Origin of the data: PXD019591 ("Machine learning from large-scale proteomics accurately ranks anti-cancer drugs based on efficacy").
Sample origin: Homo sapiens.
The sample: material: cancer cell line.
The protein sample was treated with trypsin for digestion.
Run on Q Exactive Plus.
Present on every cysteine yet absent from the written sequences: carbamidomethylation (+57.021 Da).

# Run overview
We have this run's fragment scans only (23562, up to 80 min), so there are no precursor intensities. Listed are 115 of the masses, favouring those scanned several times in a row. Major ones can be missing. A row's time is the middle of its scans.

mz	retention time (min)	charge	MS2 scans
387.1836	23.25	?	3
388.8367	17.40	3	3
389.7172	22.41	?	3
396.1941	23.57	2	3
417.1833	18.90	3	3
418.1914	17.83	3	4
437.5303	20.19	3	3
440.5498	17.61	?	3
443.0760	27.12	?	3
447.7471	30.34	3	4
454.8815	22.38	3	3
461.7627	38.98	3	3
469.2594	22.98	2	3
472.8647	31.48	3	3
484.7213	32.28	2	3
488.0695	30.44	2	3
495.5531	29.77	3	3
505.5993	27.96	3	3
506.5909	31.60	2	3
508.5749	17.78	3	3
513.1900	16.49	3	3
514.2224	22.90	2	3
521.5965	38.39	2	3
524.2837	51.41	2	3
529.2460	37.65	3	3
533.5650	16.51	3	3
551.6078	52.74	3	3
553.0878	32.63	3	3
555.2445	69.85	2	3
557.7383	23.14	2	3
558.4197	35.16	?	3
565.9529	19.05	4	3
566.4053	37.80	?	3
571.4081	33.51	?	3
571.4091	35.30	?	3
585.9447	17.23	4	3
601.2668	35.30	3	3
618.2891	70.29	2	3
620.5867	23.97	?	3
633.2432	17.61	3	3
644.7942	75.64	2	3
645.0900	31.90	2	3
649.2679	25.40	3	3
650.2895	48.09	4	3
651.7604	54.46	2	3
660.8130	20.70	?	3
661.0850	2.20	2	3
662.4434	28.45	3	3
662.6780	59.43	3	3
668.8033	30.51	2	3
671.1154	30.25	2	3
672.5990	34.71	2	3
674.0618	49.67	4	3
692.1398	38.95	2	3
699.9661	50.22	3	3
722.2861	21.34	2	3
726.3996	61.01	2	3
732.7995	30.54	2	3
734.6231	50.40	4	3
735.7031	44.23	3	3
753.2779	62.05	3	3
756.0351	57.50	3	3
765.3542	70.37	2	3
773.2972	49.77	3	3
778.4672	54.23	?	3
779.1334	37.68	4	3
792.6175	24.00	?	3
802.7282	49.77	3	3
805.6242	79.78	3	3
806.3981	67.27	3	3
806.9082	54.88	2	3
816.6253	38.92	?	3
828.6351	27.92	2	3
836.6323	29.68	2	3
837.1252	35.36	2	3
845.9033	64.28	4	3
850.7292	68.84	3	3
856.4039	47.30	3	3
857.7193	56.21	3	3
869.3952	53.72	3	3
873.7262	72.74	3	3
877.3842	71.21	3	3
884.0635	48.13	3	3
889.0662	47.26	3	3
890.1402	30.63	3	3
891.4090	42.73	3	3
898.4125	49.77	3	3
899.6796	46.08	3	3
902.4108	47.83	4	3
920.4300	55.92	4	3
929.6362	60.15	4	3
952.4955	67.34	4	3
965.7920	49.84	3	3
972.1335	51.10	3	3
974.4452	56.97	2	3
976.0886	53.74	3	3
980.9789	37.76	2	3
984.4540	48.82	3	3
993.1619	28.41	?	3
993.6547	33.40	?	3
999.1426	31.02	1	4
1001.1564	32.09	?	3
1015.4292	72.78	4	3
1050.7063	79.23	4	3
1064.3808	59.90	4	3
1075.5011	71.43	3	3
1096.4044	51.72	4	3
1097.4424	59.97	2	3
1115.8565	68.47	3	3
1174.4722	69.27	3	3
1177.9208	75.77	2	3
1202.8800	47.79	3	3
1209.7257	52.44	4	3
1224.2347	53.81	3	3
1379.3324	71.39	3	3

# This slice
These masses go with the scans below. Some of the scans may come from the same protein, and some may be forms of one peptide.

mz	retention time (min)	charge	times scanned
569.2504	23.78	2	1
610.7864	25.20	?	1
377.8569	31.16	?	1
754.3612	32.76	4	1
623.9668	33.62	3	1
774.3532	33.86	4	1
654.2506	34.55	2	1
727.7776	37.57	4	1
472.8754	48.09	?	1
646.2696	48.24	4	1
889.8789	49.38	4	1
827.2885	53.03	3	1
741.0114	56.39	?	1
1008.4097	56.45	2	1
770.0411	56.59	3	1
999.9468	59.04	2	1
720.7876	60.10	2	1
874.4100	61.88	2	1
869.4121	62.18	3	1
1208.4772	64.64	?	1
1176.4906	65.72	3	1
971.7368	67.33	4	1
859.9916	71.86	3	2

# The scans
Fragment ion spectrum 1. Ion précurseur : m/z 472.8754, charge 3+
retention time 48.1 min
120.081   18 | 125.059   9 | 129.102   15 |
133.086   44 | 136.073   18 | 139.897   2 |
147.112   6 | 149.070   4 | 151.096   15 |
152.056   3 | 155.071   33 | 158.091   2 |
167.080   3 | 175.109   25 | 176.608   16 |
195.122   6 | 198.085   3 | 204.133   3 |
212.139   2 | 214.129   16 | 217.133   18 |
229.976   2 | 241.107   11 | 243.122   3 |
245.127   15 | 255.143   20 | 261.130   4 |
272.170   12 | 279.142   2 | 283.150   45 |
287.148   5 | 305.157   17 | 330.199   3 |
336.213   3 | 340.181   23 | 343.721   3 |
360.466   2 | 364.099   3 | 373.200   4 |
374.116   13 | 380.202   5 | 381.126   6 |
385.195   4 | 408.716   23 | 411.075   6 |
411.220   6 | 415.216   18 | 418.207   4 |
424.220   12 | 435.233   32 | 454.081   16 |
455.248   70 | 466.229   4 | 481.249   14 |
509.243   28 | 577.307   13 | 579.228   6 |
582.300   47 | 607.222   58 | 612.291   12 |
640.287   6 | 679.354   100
Assignment: RGS(ph)PEMPFYPR
Assignment confidence: 99%
Other possibilities: none close
Source protein: PR domain zinc finger protein 1 (PRDM1, O75626)
Ions assigned: {"272.17": "y2", "435.23": "y3", "582.30": "y4", "679.35": "y5", "340.18": "y5^2", "214.13": "b2", "381.13": "b3", "607.22": "b5", "158.09": "y1-NH3", "255.14": "y2-NH3", "418.21": "y3-NH3", "283.15": "b3-H3PO4", "364.10": "b3-NH3", "380.20": "b4-H3PO4", "509.24": "b5-H3PO4", "640.29": "b6-H3PO4", "579.23": "a5", "217.13": "int. PF-CO", "245.13": "int. PF", "120.08": "imm F", "136.07": "imm Y"}

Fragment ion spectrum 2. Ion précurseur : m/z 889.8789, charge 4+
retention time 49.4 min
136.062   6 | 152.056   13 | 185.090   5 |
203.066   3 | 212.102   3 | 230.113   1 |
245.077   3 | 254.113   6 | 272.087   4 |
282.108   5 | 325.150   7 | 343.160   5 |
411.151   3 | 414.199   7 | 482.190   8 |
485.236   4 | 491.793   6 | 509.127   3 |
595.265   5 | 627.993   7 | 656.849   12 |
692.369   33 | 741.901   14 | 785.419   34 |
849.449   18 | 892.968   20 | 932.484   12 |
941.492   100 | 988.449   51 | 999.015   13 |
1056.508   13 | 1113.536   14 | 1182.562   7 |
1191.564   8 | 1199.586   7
Assignment: DSSGQEDETQSS(ph)NDDPSQSVASQDAQEIIRPR
Assignment confidence: 45%
Other possibilities: DSSGQEDETQS(ph)SNDDPSQSVASQDAQEIIRPR, probability 30%; DSS(ph)GQEDETQSSNDDPSQSVASQDAQEIIRPR, probability 5%
Localization is not certain.
Source protein: Mesoderm induction early response protein 1 (MIER1, Q8N108)
Ions assigned (best match): {"491.79": "y8^2", "656.85": "y11^2", "692.37": "y12^2", "741.90": "y13^2", "785.42": "y14^2", "849.45": "y15^2", "892.97": "y16^2", "941.49": "y17^2", "627.99": "y17^3", "999.02": "y18^2", "1056.51": "y19^2", "1113.54": "y20^2", "203.07": "b2", "932.48": "y17-H2O^2", "1191.56": "y22-H3PO4^2", "272.09": "b3-H2O", "185.09": "int. PS", "212.10": "int. TQ-H2O", "230.11": "int. TQ", "245.08": "int. ED"}

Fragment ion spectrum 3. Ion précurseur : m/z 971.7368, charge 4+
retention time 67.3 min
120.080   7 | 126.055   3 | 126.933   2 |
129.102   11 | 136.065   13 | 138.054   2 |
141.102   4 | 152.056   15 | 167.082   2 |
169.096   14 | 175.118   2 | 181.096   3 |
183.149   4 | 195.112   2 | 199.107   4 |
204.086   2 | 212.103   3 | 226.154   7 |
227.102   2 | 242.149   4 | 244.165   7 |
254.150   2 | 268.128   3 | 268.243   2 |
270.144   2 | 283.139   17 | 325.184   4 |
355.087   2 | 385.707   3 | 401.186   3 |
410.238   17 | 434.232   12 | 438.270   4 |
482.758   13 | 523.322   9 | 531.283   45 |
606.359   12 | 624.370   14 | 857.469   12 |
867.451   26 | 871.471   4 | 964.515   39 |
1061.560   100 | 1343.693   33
Assignment: KPSLLYEGFES(ph)PTMASVPALQLTPANPPPPEVSNPK
Assignment confidence: 30%
Other possibilities: KPS(ph)LLYEGFESPTMASVPALQLTPANPPPPEVSNPK, probability 10%; KPSLLYEGFESPTMASVPALQLT(ph)PANPPPPEVSNPK, probability 10%; KPSLLYEGFESPTMAS(ph)VPALQLTPANPPPPEVSNPK, probability 5%
Localization is not certain.
Source protein: Bromodomain-containing protein 2 (BRD2, P25440), if the peptide is right
Ions assigned (best match): {"244.17": "y2", "385.71": "y7^2", "867.45": "y8", "434.23": "y8^2", "964.52": "y9", "482.76": "y9^2", "1061.56": "y10", "531.28": "y10^2", "1343.69": "y13", "226.15": "b2", "129.10": "y1-H2O", "141.10": "int. PA-CO", "169.10": "int. PA", "181.10": "int. PT-H2O", "195.11": "int. PP", "199.11": "int. PT", "212.10": "int. NP", "227.10": "int. PE", "242.15": "int. LQ", "270.14": "int. TPA", "283.14": "int. PAN", "401.19": "int. PTMA", "410.24": "int. PALQ", "523.32": "int. PALQL", "624.37": "int. PALQLT", "120.08": "imm F"}

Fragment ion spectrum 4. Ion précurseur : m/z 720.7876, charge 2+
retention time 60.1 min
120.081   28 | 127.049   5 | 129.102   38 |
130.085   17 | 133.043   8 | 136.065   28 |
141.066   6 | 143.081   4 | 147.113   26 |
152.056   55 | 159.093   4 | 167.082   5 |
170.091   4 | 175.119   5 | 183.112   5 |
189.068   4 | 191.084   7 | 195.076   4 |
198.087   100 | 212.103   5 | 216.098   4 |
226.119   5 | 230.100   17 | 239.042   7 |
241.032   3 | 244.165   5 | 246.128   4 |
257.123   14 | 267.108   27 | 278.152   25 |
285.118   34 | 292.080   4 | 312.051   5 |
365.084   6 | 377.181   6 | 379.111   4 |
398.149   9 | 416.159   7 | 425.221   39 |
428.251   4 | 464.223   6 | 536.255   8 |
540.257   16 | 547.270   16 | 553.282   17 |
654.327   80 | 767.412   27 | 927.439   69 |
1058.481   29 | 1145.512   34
Assignment: S(ph)AGSMCITQFMK
Assignment confidence: 99%
Other possibilities: none close
Source protein: Chromatin assembly factor 1 subunit A (CHAF1A, Q13111)
Ions assigned: {"147.11": "y1", "278.15": "y2", "425.22": "y3", "553.28": "y4", "654.33": "y5", "767.41": "y6", "927.44": "y7", "464.22": "y7^2", "1058.48": "y8", "1145.51": "y9", "239.04": "b2", "129.10": "y1-H2O", "130.09": "y1-NH3", "536.26": "y4-NH3", "141.07": "b2-H3PO4", "198.09": "b3-H3PO4", "285.12": "b4-H3PO4", "365.08": "b4-H2O", "416.16": "b5-H3PO4", "216.10": "int. AGS", "292.08": "int. MC", "377.18": "int. TQF", "379.11": "int. SMC", "120.08": "imm F", "133.04": "imm C(cam)"}

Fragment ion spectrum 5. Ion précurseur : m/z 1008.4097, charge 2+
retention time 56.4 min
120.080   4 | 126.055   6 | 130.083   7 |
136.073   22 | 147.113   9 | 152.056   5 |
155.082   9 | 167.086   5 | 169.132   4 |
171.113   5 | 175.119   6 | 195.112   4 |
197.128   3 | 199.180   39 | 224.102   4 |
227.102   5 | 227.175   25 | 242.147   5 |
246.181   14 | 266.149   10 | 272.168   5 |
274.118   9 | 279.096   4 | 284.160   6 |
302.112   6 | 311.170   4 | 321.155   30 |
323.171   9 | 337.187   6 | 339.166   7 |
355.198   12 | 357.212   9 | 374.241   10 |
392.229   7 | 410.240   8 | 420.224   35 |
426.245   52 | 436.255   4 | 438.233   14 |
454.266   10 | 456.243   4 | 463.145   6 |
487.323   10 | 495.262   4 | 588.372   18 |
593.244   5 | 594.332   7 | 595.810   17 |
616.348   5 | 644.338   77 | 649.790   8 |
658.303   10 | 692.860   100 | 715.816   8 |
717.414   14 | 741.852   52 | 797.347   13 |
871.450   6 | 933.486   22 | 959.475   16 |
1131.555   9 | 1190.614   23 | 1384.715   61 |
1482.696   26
Assignment: IIYDS(ph)DS(ph)ESEETLQVK
Assignment confidence: 90%
Other possibilities: IIY(ph)DSDS(ph)ESEETLQVK, probability 5%
Localization is not certain.
Source protein: Replication factor C subunit 1 (RFC1, P35251)
Ions assigned (best match): {"147.11": "y1", "246.18": "y2", "374.24": "y3", "487.32": "y4", "588.37": "y5", "717.41": "y6", "933.49": "y8", "227.18": "b2", "357.21": "y3-NH3", "1131.56": "y10-H3PO4", "199.18": "a2", "136.07": "imm Y"}

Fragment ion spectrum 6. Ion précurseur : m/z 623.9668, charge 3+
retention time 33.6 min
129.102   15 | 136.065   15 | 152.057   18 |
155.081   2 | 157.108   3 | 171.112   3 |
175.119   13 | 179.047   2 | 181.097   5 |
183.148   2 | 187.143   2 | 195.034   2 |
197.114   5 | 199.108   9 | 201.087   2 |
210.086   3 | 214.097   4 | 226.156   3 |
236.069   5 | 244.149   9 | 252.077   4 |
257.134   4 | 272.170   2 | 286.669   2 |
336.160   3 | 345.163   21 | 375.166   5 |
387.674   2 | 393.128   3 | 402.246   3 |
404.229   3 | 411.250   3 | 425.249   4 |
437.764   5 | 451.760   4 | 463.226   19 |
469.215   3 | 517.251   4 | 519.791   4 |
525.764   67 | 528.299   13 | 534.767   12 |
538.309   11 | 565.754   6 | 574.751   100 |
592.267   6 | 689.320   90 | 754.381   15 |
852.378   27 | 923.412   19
Assignment: RS(ph)PSKPTLAYPESNSR
Assignment confidence: 60%
Other possibilities: RSPS(ph)KPTLAYPESNSR, probability 25%
Localization is not certain.
Source protein: Centrosomal protein of 57 kDa (CEP57, Q86XR8)
Ions assigned (best match): {"175.12": "y1", "463.23": "y4", "592.27": "y5", "689.32": "y6", "345.16": "y6^2", "852.38": "y7", "923.41": "y8", "157.11": "y1-H2O", "336.16": "y6-H2O^2", "538.31": "b5-H3PO4", "425.25": "b8-H3PO4^2"}

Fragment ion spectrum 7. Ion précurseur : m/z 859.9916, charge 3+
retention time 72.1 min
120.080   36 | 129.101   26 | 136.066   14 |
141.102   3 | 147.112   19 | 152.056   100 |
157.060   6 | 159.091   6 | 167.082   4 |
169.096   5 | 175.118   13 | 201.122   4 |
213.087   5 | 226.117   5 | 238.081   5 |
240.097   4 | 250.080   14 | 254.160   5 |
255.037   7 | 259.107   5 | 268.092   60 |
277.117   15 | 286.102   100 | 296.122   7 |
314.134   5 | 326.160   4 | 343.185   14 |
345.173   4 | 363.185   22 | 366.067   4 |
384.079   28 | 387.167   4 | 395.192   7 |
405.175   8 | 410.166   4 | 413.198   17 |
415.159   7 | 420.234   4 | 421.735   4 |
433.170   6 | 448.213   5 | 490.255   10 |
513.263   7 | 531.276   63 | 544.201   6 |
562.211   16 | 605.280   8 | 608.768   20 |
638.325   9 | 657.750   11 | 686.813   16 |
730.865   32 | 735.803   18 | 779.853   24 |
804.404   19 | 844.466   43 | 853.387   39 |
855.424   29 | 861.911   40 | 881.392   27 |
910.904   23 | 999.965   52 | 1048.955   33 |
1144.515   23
Assignment: S(ph)SEFEDFWRPPS(ph)PSAS(ph)PASEK
Assignment confidence: 50%
Other possibilities: SS(ph)EFEDFWRPPS(ph)PSAS(ph)PASEK, probability 40%; S(ph)SEFEDFWRPPS(ph)PS(ph)ASPASEK, probability 5%
Localization is not certain.
Source protein: Zinc finger protein Gfi-1 (GFI1, Q99684)
Ions assigned (best match): {"147.11": "y1", "363.19": "y3", "531.28": "y5", "657.75": "y12^2", "735.80": "y13^2", "255.04": "b2", "384.08": "b3", "129.10": "y1-H2O", "345.17": "y3-H2O", "513.26": "y5-H2O", "855.42": "y9-H3PO4", "608.77": "y12-H3PO4^2", "686.81": "y13-H3PO4^2", "779.85": "y14-H3PO4^2", "853.39": "y15-H3PO4^2", "910.90": "y16-H3PO4^2", "1048.96": "y18-H3PO4^2", "157.06": "b2-H3PO4", "286.10": "b3-H3PO4", "366.07": "b3-H2O", "433.17": "b4-H3PO4", "562.21": "b5-H3PO4", "141.10": "int. PA-CO", "169.10": "int. PA", "254.16": "int. RP", "259.11": "int. EF-H2O", "277.12": "int. EF", "343.19": "int. WR", "490.26": "int. FWR", "605.28": "int. DFWR", "120.08": "imm F", "159.09": "imm W"}

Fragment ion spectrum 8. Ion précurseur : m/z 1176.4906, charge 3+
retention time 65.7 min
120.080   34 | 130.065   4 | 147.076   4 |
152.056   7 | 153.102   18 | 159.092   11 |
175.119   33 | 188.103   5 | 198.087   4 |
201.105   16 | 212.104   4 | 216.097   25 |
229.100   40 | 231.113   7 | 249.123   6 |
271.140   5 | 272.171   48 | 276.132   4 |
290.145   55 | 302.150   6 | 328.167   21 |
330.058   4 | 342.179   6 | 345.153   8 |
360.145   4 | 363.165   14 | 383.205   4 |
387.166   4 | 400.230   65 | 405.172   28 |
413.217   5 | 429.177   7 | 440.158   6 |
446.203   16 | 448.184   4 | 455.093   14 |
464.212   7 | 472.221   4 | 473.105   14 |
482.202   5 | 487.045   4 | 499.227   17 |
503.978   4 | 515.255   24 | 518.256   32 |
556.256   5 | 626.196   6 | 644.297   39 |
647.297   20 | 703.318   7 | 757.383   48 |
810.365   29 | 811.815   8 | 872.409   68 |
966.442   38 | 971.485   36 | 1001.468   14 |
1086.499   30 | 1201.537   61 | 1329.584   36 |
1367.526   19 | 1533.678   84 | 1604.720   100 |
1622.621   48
Assignment: AAQQDS(ph)DSDGEALGGNPMVAGFQDDVDLEDQPR
Assignment confidence: 60%
Other possibilities: AAQQDSDS(ph)DGEALGGNPMVAGFQDDVDLEDQPR, probability 30%
Localization is not certain.
Source protein: Rab-like protein 6 (RABL6, Q3YEC7)
Ions assigned (best match): {"175.12": "y1", "272.17": "y2", "400.23": "y3", "515.26": "y4", "644.30": "y5", "757.38": "y6", "872.41": "y7", "971.49": "y8", "1086.50": "y9", "1201.54": "y10", "1329.58": "y11", "1533.68": "y13", "1604.72": "y14", "966.44": "y17^2", "271.14": "b3", "383.21": "y3-NH3", "249.12": "y4-H2O^2", "201.11": "int. PM-CO", "212.10": "int. NP", "229.10": "int. PM", "276.13": "int. FQ", "328.17": "int. PMV", "342.18": "int. LGGN", "448.18": "int. GFQD", "120.08": "imm F"}

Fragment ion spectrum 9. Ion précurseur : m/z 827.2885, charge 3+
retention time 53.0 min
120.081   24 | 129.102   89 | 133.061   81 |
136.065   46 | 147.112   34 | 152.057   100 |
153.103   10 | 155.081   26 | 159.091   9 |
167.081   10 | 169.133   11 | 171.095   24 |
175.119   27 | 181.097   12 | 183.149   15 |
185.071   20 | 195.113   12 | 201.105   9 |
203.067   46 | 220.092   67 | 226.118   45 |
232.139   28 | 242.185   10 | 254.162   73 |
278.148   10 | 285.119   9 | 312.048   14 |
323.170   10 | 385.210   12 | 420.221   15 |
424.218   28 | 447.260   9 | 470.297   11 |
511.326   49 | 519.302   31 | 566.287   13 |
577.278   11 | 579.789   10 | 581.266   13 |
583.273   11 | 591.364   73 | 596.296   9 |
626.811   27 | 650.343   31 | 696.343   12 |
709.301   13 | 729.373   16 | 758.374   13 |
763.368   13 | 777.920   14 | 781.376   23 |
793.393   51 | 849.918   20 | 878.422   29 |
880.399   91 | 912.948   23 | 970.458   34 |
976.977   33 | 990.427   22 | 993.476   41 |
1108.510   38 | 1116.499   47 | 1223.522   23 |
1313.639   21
Assignment: RPPPAMDDLDDDS(ph)DS(ph)ADDATSN
Assignment confidence: 50%
Other possibilities: RPPPAMDDLDDDS(ph)DSADDAT(ph)SN, probability 20%; RPPPAMDDLDDDSDS(ph)ADDAT(ph)SN, probability 15%
Localization is not certain.
Source protein: Putative protein PTGES3L (PTGES3L, E9PB15)
Ions assigned (best match): {"133.06": "y1", "220.09": "y2", "254.16": "b2", "519.30": "b5", "650.34": "b6", "880.40": "b8", "993.48": "b9", "1108.51": "b10", "1223.52": "b11", "203.07": "y2-NH3"}

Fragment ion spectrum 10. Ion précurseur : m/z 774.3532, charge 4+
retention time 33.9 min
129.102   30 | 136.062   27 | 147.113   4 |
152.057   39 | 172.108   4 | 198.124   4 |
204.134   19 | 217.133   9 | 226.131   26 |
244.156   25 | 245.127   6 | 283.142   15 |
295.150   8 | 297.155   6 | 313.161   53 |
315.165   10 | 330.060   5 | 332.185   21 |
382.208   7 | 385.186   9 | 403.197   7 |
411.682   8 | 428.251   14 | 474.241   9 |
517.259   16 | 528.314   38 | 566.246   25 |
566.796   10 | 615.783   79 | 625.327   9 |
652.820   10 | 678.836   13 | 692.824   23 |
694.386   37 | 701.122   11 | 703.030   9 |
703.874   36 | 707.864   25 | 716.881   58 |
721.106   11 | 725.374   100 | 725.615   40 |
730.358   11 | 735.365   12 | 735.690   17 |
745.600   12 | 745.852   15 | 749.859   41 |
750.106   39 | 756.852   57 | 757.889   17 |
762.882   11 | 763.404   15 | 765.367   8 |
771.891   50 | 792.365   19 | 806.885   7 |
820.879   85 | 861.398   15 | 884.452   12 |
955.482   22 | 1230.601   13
Assignment: RSS(ph)PSARPPDVPGQQPQAAKS(ph)PS(ph)PVQGK
Assignment confidence: 55%
Other possibilities: RS(ph)SPSARPPDVPGQQPQAAKS(ph)PS(ph)PVQGK, probability 40%
Localization is not certain.
Source protein: E3 ubiquitin-protein ligase ZFP91 (ZFP91, Q96JP5)
Ions assigned (best match): {"147.11": "y1", "204.13": "y2", "528.31": "y5", "792.37": "y7", "411.68": "b7^2", "566.25": "b10^2", "615.78": "b11^2", "692.82": "b13^2", "756.85": "b14^2", "820.88": "b15^2", "129.10": "y1-H2O", "315.17": "y3-NH3", "694.39": "y7-H3PO4", "678.84": "y13-H3PO4^2", "806.89": "y15-H3PO4^2", "226.13": "b2-H2O", "313.16": "b3-H3PO4", "517.26": "b10-H3PO4^2", "566.80": "b11-H3PO4^2", "707.86": "b14-H3PO4^2", "771.89": "b15-H3PO4^2", "884.45": "b17-H3PO4^2", "955.48": "b19-H3PO4^2", "749.86": "precursor-H3PO4^4", "283.14": "int. PGQ", "297.16": "int. PQA", "382.21": "int. VPGQ", "750.11": "precursor-H3PO4^4 M+1"}

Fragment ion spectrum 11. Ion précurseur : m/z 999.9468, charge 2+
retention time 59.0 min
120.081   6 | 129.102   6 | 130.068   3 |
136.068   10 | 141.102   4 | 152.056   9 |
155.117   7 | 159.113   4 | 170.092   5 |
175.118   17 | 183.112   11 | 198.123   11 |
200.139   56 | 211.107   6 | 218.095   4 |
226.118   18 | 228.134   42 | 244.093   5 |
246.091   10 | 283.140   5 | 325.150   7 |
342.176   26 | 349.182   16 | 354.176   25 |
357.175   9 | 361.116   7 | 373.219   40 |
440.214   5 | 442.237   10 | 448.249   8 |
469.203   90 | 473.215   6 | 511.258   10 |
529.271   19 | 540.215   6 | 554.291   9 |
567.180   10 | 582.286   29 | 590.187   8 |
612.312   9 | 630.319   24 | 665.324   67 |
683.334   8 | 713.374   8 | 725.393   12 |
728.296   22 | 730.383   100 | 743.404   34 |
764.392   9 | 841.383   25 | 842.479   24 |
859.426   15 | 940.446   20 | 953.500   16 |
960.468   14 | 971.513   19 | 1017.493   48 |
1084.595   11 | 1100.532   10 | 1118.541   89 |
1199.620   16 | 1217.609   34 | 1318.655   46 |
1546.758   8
Assignment: NINMDNDLEVLTSS(ph)PTR
Assignment confidence: 98%
Other possibilities: none close
Source protein: Ubiquitin carboxyl-terminal hydrolase 16 (USP16, Q9Y5T5)
Ions assigned: {"175.12": "y1", "373.22": "y3", "540.22": "y4", "728.30": "y6", "841.38": "y7", "940.45": "y8", "228.13": "b2", "342.18": "b3", "473.22": "b4", "442.24": "y4-H3PO4", "529.27": "y5-H3PO4", "630.32": "y6-H3PO4", "743.40": "y7-H3PO4", "971.51": "y9-H3PO4", "1084.60": "y10-H3PO4", "1199.62": "y11-H3PO4", "211.11": "b2-NH3", "325.15": "b3-NH3", "200.14": "a2", "361.12": "int. NMD"}

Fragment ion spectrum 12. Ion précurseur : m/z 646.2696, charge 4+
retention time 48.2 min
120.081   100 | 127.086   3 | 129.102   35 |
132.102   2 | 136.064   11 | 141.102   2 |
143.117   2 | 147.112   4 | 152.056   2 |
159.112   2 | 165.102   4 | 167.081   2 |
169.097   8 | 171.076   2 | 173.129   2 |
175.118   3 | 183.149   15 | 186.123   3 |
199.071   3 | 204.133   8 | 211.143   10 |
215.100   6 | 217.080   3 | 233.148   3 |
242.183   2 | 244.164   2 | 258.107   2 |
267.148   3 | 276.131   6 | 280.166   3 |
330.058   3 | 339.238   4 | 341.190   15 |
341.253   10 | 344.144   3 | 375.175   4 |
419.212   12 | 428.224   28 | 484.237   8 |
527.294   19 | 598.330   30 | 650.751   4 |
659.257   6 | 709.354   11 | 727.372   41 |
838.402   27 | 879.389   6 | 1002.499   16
Assignment: VNS(ph)NGKES(ph)PGSSEFFQEAVSHGK
Assignment confidence: 25%
Other possibilities: VNSNGKES(ph)PGSS(ph)EFFQEAVSHGK, probability 25%; VNSNGKES(ph)PGS(ph)SEFFQEAVSHGK, probability 20%; VNS(ph)NGKESPGSS(ph)EFFQEAVSHGK, probability 10%
Localization is not certain.
Source protein: Mesoderm induction early response protein 1 (MIER1, Q8N108), if the peptide is right
Ions assigned (best match): {"147.11": "y1", "204.13": "y2", "341.19": "y3", "428.22": "y4", "527.29": "y5", "598.33": "y6", "727.37": "y7", "1002.50": "y9", "129.10": "y1-H2O", "709.35": "y7-H2O", "838.40": "y8-NH3", "419.21": "y8-H2O^2", "186.12": "a2", "199.07": "int. SE-H2O", "217.08": "int. SE", "258.11": "int. QE", "276.13": "int. FQ", "120.08": "imm F"}

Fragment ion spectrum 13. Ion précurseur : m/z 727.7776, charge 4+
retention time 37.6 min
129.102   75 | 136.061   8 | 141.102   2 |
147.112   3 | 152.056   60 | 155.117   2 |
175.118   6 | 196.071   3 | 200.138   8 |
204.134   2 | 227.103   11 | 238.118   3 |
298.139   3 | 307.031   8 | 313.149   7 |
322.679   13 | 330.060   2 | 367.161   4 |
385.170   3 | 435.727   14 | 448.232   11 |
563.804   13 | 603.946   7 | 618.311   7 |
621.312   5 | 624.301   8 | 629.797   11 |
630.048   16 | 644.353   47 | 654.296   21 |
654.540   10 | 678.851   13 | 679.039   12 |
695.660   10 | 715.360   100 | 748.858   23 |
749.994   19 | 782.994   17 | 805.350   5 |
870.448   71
Assignment: KAPS(ph)ASDS(ph)DS(ph)KADS(ph)DGAKPEPVAMAR
Assignment confidence: 25%
Other possibilities: KAPS(ph)AS(ph)DS(ph)DSKADS(ph)DGAKPEPVAMAR, probability 25%; KAPS(ph)AS(ph)DSDS(ph)KADS(ph)DGAKPEPVAMAR, probability 20%; KAPSAS(ph)DS(ph)DS(ph)KADS(ph)DGAKPEPVAMAR, probability 15%
Localization is not certain.
Source protein: Hepatoma-derived growth factor-related protein 2 (HDGFL2, Q7Z4V5)
Ions assigned (best match): {"175.12": "y1", "448.23": "y4", "644.35": "y6", "322.68": "y6^2", "870.45": "y8", "435.73": "y8^2", "563.80": "y11^2", "621.31": "y12^2", "200.14": "b2", "748.86": "y15-H3PO4^2"}

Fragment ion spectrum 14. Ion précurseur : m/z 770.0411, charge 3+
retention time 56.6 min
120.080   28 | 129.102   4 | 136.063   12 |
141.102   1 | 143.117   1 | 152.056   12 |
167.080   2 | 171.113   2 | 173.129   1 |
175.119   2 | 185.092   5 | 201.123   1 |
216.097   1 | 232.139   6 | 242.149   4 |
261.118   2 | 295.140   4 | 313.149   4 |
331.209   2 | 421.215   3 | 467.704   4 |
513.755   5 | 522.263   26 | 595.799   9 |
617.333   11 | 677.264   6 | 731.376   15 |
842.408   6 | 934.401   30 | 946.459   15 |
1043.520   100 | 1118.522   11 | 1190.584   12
Assignment: SHS(ph)TIASLGLAFPSQNGSAAVGR
Assignment confidence: 35%
Other possibilities: S(ph)HSTIASLGLAFPSQNGSAAVGR, probability 30%; SHST(ph)IASLGLAFPSQNGSAAVGR, probability 20%
Localization is not certain.
Source protein: Lysosomal-trafficking regulator (LYST, Q99698)
Ions assigned (best match): {"175.12": "y1", "232.14": "y2", "331.21": "y3", "617.33": "y7", "731.38": "y8", "946.46": "y10", "1043.52": "y11", "522.26": "y11^2", "1190.58": "y12", "595.80": "y12^2", "677.26": "b6", "934.40": "b9", "467.70": "b9^2", "1118.52": "b11", "842.41": "y9-NH3", "421.22": "y9-H2O^2", "513.76": "y11-NH3^2", "143.12": "int. LG-CO", "167.08": "int. PS-H2O", "171.11": "int. LG", "173.13": "int. SL-CO", "185.09": "int. PS", "201.12": "int. SL", "216.10": "int. SQ", "242.15": "int. GLA", "295.14": "int. PSQ-H2O", "313.15": "int. PSQ", "120.08": "imm F"}

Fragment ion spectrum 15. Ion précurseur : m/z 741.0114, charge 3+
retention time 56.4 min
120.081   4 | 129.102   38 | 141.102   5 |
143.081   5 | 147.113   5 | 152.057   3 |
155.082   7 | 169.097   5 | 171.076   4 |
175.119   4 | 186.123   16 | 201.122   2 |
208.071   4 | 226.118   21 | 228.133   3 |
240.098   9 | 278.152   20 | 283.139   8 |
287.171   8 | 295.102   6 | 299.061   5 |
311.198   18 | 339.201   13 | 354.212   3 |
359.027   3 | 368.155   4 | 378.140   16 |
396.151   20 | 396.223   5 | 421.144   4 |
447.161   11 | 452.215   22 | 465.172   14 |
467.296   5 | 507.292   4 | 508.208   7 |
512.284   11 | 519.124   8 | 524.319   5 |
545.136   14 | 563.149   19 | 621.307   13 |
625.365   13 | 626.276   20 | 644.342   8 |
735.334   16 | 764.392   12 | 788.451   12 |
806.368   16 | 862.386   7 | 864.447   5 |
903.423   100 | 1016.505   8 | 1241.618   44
Assignment: (pyro)-QNS(ph)TSLTGKPGALPANLDDMK
Assignment confidence: 90%
Other possibilities: (pyro)-QNST(ph)SLTGKPGALPANLDDMK, probability 5%
Localization is not certain.
Source protein: Myocardin-related transcription factor A (MRTFA, Q969V6)
Ions assigned (best match): {"147.11": "y1", "278.15": "y2", "508.21": "y4", "735.33": "y6", "806.37": "y7", "903.42": "y8", "452.22": "y8^2", "1016.51": "y9", "1241.62": "y12", "621.31": "y12^2", "764.39": "y15^2", "864.45": "y17^2", "129.10": "y1-H2O", "208.07": "b2-H2O", "295.10": "b3-H3PO4", "396.15": "b4-H3PO4", "563.15": "b5-H2O", "141.10": "int. PA-CO", "155.08": "int. PG", "169.10": "int. PA", "186.12": "int. GK", "201.12": "int. SL", "226.12": "int. PGA", "228.13": "int. NL", "283.14": "int. PAN", "287.17": "int. TGK", "339.20": "int. PGAL", "354.21": "int. KPGA", "396.22": "int. LPAN", "507.29": "int. PGALPA", "626.28": "int. PANLDD"}

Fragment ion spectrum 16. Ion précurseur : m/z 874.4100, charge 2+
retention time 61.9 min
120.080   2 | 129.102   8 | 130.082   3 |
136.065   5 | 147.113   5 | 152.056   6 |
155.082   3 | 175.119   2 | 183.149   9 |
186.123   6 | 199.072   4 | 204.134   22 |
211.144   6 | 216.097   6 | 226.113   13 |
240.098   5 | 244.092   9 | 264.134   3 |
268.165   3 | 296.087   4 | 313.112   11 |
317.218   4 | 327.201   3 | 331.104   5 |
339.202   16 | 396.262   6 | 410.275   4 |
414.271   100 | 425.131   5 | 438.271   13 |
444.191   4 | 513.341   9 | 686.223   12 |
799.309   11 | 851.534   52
Assignment: NES(ph)EDEIPQLVPIGK
Assignment confidence: 99%
Other possibilities: none close
Source protein: Ribosomal L1 domain-containing protein 1 (RSL1D1, O76021)
Ions assigned: {"147.11": "y1", "204.13": "y2", "317.22": "y3", "414.27": "y4", "513.34": "y5", "851.53": "y8", "244.09": "b2", "129.10": "y1-H2O", "186.12": "y2-H2O", "396.26": "y4-H2O", "313.11": "b3-H3PO4", "686.22": "b6-H3PO4", "799.31": "b7-H3PO4", "216.10": "a2", "183.15": "int. IP-CO", "211.14": "int. IP", "268.17": "int. PIG", "339.20": "int. IPQ", "438.27": "int. PQLV"}

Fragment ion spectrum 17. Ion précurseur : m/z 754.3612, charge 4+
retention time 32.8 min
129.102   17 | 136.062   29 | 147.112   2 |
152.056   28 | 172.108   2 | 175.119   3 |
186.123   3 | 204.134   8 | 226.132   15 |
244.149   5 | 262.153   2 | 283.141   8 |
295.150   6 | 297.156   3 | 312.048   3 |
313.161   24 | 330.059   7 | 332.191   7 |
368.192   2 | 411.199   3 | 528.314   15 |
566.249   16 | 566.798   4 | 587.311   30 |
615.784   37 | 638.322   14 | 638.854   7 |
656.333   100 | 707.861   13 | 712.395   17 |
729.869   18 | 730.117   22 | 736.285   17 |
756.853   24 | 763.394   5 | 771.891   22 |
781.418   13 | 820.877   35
Assignment: RSS(ph)PSARPPDVPGQQPQAAKS(ph)PSPVQGK
Assignment confidence: 60%
Other possibilities: RS(ph)SPSARPPDVPGQQPQAAKS(ph)PSPVQGK, probability 20%
Localization is not certain.
Source protein: E3 ubiquitin-protein ligase ZFP91 (ZFP91, Q96JP5), if the peptide is right
Ions assigned (best match): {"147.11": "y1", "204.13": "y2", "332.19": "y3", "528.31": "y5", "712.40": "y7", "566.25": "b10^2", "615.78": "b11^2", "756.85": "b14^2", "820.88": "b15^2", "129.10": "y1-H2O", "186.12": "y2-H2O", "781.42": "y8-H3PO4", "638.85": "y13-H3PO4^2", "226.13": "b2-H2O", "313.16": "b3-H3PO4", "566.80": "b11-H3PO4^2", "707.86": "b14-H3PO4^2", "771.89": "b15-H3PO4^2", "729.87": "precursor-H3PO4^4", "283.14": "int. PGQ", "297.16": "int. PQA", "368.19": "int. PQAA", "411.20": "int. PGQQ", "730.12": "precursor-H3PO4^4 M+1"}

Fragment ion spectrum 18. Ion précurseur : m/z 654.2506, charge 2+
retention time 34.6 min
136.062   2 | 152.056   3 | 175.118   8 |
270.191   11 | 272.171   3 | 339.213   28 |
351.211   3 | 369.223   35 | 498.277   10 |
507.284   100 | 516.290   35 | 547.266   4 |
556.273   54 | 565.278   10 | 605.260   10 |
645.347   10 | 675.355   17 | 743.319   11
Assignment: no peptide assigned

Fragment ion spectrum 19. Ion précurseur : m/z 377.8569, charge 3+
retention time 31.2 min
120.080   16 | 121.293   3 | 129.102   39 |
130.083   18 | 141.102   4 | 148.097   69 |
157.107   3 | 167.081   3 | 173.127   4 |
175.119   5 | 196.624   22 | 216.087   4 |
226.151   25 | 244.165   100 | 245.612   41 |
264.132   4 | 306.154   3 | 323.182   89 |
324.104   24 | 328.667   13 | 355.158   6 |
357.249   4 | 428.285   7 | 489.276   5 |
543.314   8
Assignment: RS(ph)PPADAIPK
Assignment confidence: 99%
Other possibilities: none close
Source protein: Regulator of chromosome condensation (RCC1, P18754)
Ions assigned: {"244.17": "y2", "357.25": "y3", "428.29": "y4", "543.31": "y5", "324.10": "b2", "129.10": "y1-H2O", "323.18": "b3-H3PO4", "355.16": "int. PADA"}

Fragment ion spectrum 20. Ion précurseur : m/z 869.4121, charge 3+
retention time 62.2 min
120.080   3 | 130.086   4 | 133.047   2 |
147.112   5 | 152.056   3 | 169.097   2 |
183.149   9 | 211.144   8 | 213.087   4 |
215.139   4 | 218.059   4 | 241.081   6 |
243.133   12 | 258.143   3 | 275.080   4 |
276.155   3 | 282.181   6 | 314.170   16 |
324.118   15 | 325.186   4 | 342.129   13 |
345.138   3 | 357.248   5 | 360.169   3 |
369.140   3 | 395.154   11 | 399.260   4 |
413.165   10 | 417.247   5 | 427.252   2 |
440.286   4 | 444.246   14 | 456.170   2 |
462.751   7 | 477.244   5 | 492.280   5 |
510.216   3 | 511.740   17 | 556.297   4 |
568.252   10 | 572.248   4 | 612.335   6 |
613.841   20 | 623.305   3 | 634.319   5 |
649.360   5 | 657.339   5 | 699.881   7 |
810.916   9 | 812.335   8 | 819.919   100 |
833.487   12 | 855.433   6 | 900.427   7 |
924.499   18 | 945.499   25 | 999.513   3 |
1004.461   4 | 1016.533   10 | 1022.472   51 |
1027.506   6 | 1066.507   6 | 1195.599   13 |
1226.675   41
Assignment: LEAIETQDPSLGCGLPLNCT(ph)PIK
Assignment confidence: 99%
Other possibilities: none close
Source protein: Histone chaperone ASF1B (ASF1B, Q9NVP2)
Ions assigned: {"147.11": "y1", "357.25": "y3", "812.34": "y6", "1022.47": "y8", "511.74": "y8^2", "243.13": "b2", "314.17": "b3", "427.25": "b4", "556.30": "b5", "657.34": "b6", "900.43": "b8", "130.09": "y1-NH3", "440.29": "y4-H3PO4", "924.50": "y8-H3PO4", "1004.46": "y8-H2O", "462.75": "y8-H3PO4^2", "1066.51": "b10-H2O", "215.14": "a2", "399.26": "a4", "258.14": "int. SLG", "275.08": "int. GCG", "325.19": "int. PLN", "345.14": "int. TQD", "572.25": "int. PSLGCG"}

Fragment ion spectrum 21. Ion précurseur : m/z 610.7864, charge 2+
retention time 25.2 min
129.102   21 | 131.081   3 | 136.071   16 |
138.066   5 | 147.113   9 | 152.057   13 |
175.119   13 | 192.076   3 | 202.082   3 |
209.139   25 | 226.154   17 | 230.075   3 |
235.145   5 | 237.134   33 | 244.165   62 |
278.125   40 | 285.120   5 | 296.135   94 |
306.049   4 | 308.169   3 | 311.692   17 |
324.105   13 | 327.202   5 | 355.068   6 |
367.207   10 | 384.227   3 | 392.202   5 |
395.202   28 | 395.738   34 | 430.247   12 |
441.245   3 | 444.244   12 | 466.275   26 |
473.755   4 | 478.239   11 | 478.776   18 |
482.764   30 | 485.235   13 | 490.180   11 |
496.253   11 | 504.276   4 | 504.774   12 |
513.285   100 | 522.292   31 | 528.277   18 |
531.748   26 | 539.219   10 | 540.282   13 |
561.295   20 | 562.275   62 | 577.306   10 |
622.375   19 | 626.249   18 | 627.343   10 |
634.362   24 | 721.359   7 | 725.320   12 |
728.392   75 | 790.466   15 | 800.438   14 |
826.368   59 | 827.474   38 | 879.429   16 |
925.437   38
Assignment: SAHVTVSGGT(ph)PK
Assignment confidence: 99%
Other possibilities: none close
Source protein: Nucleolar and spindle-associated protein 1 (NUSAP1, Q9BXS6)
Ions assigned: {"147.11": "y1", "244.17": "y2", "539.22": "y5", "626.25": "y6", "725.32": "y7", "826.37": "y8", "925.44": "y9", "531.75": "y10^2", "296.14": "b3", "395.20": "b4", "496.25": "b5", "129.10": "y1-H2O", "226.15": "y2-H2O", "327.20": "y3-H3PO4", "384.23": "y4-H3PO4", "441.25": "y5-H3PO4", "528.28": "y6-H3PO4", "627.34": "y7-H3PO4", "728.39": "y8-H3PO4", "482.76": "y10-H3PO4^2", "278.13": "b3-H2O", "478.24": "b5-H2O", "577.31": "b6-H2O", "721.36": "b8-H2O", "879.43": "b10-H3PO4", "131.08": "a2", "367.21": "a4", "202.08": "int. SGG", "209.14": "int. HV-CO", "237.13": "int. HV", "308.17": "int. AHV"}

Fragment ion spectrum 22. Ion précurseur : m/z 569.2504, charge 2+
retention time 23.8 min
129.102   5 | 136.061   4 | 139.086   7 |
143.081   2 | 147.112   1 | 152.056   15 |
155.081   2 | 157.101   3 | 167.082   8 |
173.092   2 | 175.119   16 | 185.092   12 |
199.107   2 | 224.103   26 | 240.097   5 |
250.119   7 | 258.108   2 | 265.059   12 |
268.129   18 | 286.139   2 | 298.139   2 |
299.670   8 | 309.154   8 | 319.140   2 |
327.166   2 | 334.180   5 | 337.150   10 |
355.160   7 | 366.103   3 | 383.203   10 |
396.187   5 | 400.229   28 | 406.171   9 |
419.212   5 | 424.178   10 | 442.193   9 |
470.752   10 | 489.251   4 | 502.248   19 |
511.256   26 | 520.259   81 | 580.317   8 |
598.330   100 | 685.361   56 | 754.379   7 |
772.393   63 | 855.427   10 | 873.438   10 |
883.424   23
Assignment: S(ph)PTSSPTPQR
Assignment confidence: 99%
Other possibilities: none close
Source protein: Dynamin-1 (DNM1, Q05193)
Ions assigned: {"175.12": "y1", "400.23": "y3", "598.33": "y5", "299.67": "y5^2", "685.36": "y6", "772.39": "y7", "873.44": "y8", "265.06": "b2", "366.10": "b3", "383.20": "y3-NH3", "580.32": "y5-H2O", "334.18": "y6-H2O^2", "754.38": "y7-H2O", "855.43": "y8-H2O", "167.08": "b2-H3PO4", "268.13": "b3-H3PO4", "355.16": "b4-H3PO4", "442.19": "b5-H3PO4", "520.26": "precursor-H3PO4^2", "185.09": "int. SP", "199.11": "int. PT", "286.14": "int. PTS", "309.15": "int. TPQ-H2O", "327.17": "int. TPQ"}

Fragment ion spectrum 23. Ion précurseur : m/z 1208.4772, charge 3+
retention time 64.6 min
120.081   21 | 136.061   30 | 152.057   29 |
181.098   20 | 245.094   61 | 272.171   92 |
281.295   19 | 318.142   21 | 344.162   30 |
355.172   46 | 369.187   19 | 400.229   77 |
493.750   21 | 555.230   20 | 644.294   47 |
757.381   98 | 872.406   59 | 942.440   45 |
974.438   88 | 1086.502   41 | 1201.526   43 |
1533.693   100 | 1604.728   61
Assignment: AAQQDS(ph)DS(ph)DGEALGGNPM(ox)VAGFQDDVDLEDQPR
Assignment confidence: 90%
Other possibilities: none close
Source protein: Rab-like protein 6 (RABL6, Q3YEC7)
Ions assigned: {"272.17": "y2", "400.23": "y3", "644.29": "y5", "757.38": "y6", "872.41": "y7", "1086.50": "y9", "1201.53": "y10", "974.44": "y17^2", "942.44": "y17-CH4SO^2", "245.09": "int. PM(ox)", "344.16": "int. PM(ox)V", "120.08": "imm F"}

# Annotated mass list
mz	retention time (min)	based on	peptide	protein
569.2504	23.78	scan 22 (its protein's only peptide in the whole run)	S(ph)PTSSPTPQR	DNM1 (rests on one peptide)
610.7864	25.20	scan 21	SAHVTVSGGT(ph)PK	NUSAP1
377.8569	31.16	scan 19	RS(ph)PPADAIPK	RCC1
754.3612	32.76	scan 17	RSS(ph)PSARPPDVPGQQPQAAKS(ph)PSPVQGK (uncertain)	ZFP91, if the peptide is right
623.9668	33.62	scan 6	RS(ph)PSKPTLAYPESNSR (site uncertain)	CEP57
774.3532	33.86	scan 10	RSS(ph)PSARPPDVPGQQPQAAKS(ph)PS(ph)PVQGK (site uncertain)	ZFP91
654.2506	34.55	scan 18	unknown	-
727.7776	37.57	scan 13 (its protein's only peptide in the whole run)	KAPS(ph)ASDS(ph)DS(ph)KADS(ph)DGAKPEPVAMAR (site uncertain)	HDGFL2 (rests on one peptide)
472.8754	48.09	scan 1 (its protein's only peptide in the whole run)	RGS(ph)PEMPFYPR	PRDM1 (rests on one peptide)
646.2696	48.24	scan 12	VNS(ph)NGKES(ph)PGSSEFFQEAVSHGK (only a guess)	MIER1, if the peptide is right
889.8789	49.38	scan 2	DSSGQEDETQSS(ph)NDDPSQSVASQDAQEIIRPR (site uncertain)	MIER1
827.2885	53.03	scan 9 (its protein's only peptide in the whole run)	RPPPAMDDLDDDS(ph)DS(ph)ADDATSN (site uncertain)	PTGES3L (rests on one peptide)
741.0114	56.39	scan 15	(pyro)-QNS(ph)TSLTGKPGALPANLDDMK (site uncertain)	MRTFA
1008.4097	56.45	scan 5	IIYDS(ph)DS(ph)ESEETLQVK (site uncertain)	RFC1
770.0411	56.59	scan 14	SHS(ph)TIASLGLAFPSQNGSAAVGR (site uncertain)	LYST
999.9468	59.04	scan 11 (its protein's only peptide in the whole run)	NINMDNDLEVLTSS(ph)PTR	USP16 (rests on one peptide)
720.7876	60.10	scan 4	S(ph)AGSMCITQFMK	CHAF1A
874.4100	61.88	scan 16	NES(ph)EDEIPQLVPIGK	RSL1D1
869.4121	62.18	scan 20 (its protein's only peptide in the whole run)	LEAIETQDPSLGCGLPLNCT(ph)PIK	ASF1B (rests on one peptide)
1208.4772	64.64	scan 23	AAQQDS(ph)DS(ph)DGEALGGNPM(ox)VAGFQDDVDLEDQPR	RABL6
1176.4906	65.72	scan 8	AAQQDS(ph)DSDGEALGGNPMVAGFQDDVDLEDQPR (site uncertain)	RABL6
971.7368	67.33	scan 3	KPSLLYEGFES(ph)PTMASVPALQLTPANPPPPEVSNPK (only a guess)	BRD2, if the peptide is right
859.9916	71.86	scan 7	S(ph)SEFEDFWRPPS(ph)PSAS(ph)PASEK (site uncertain)	GFI1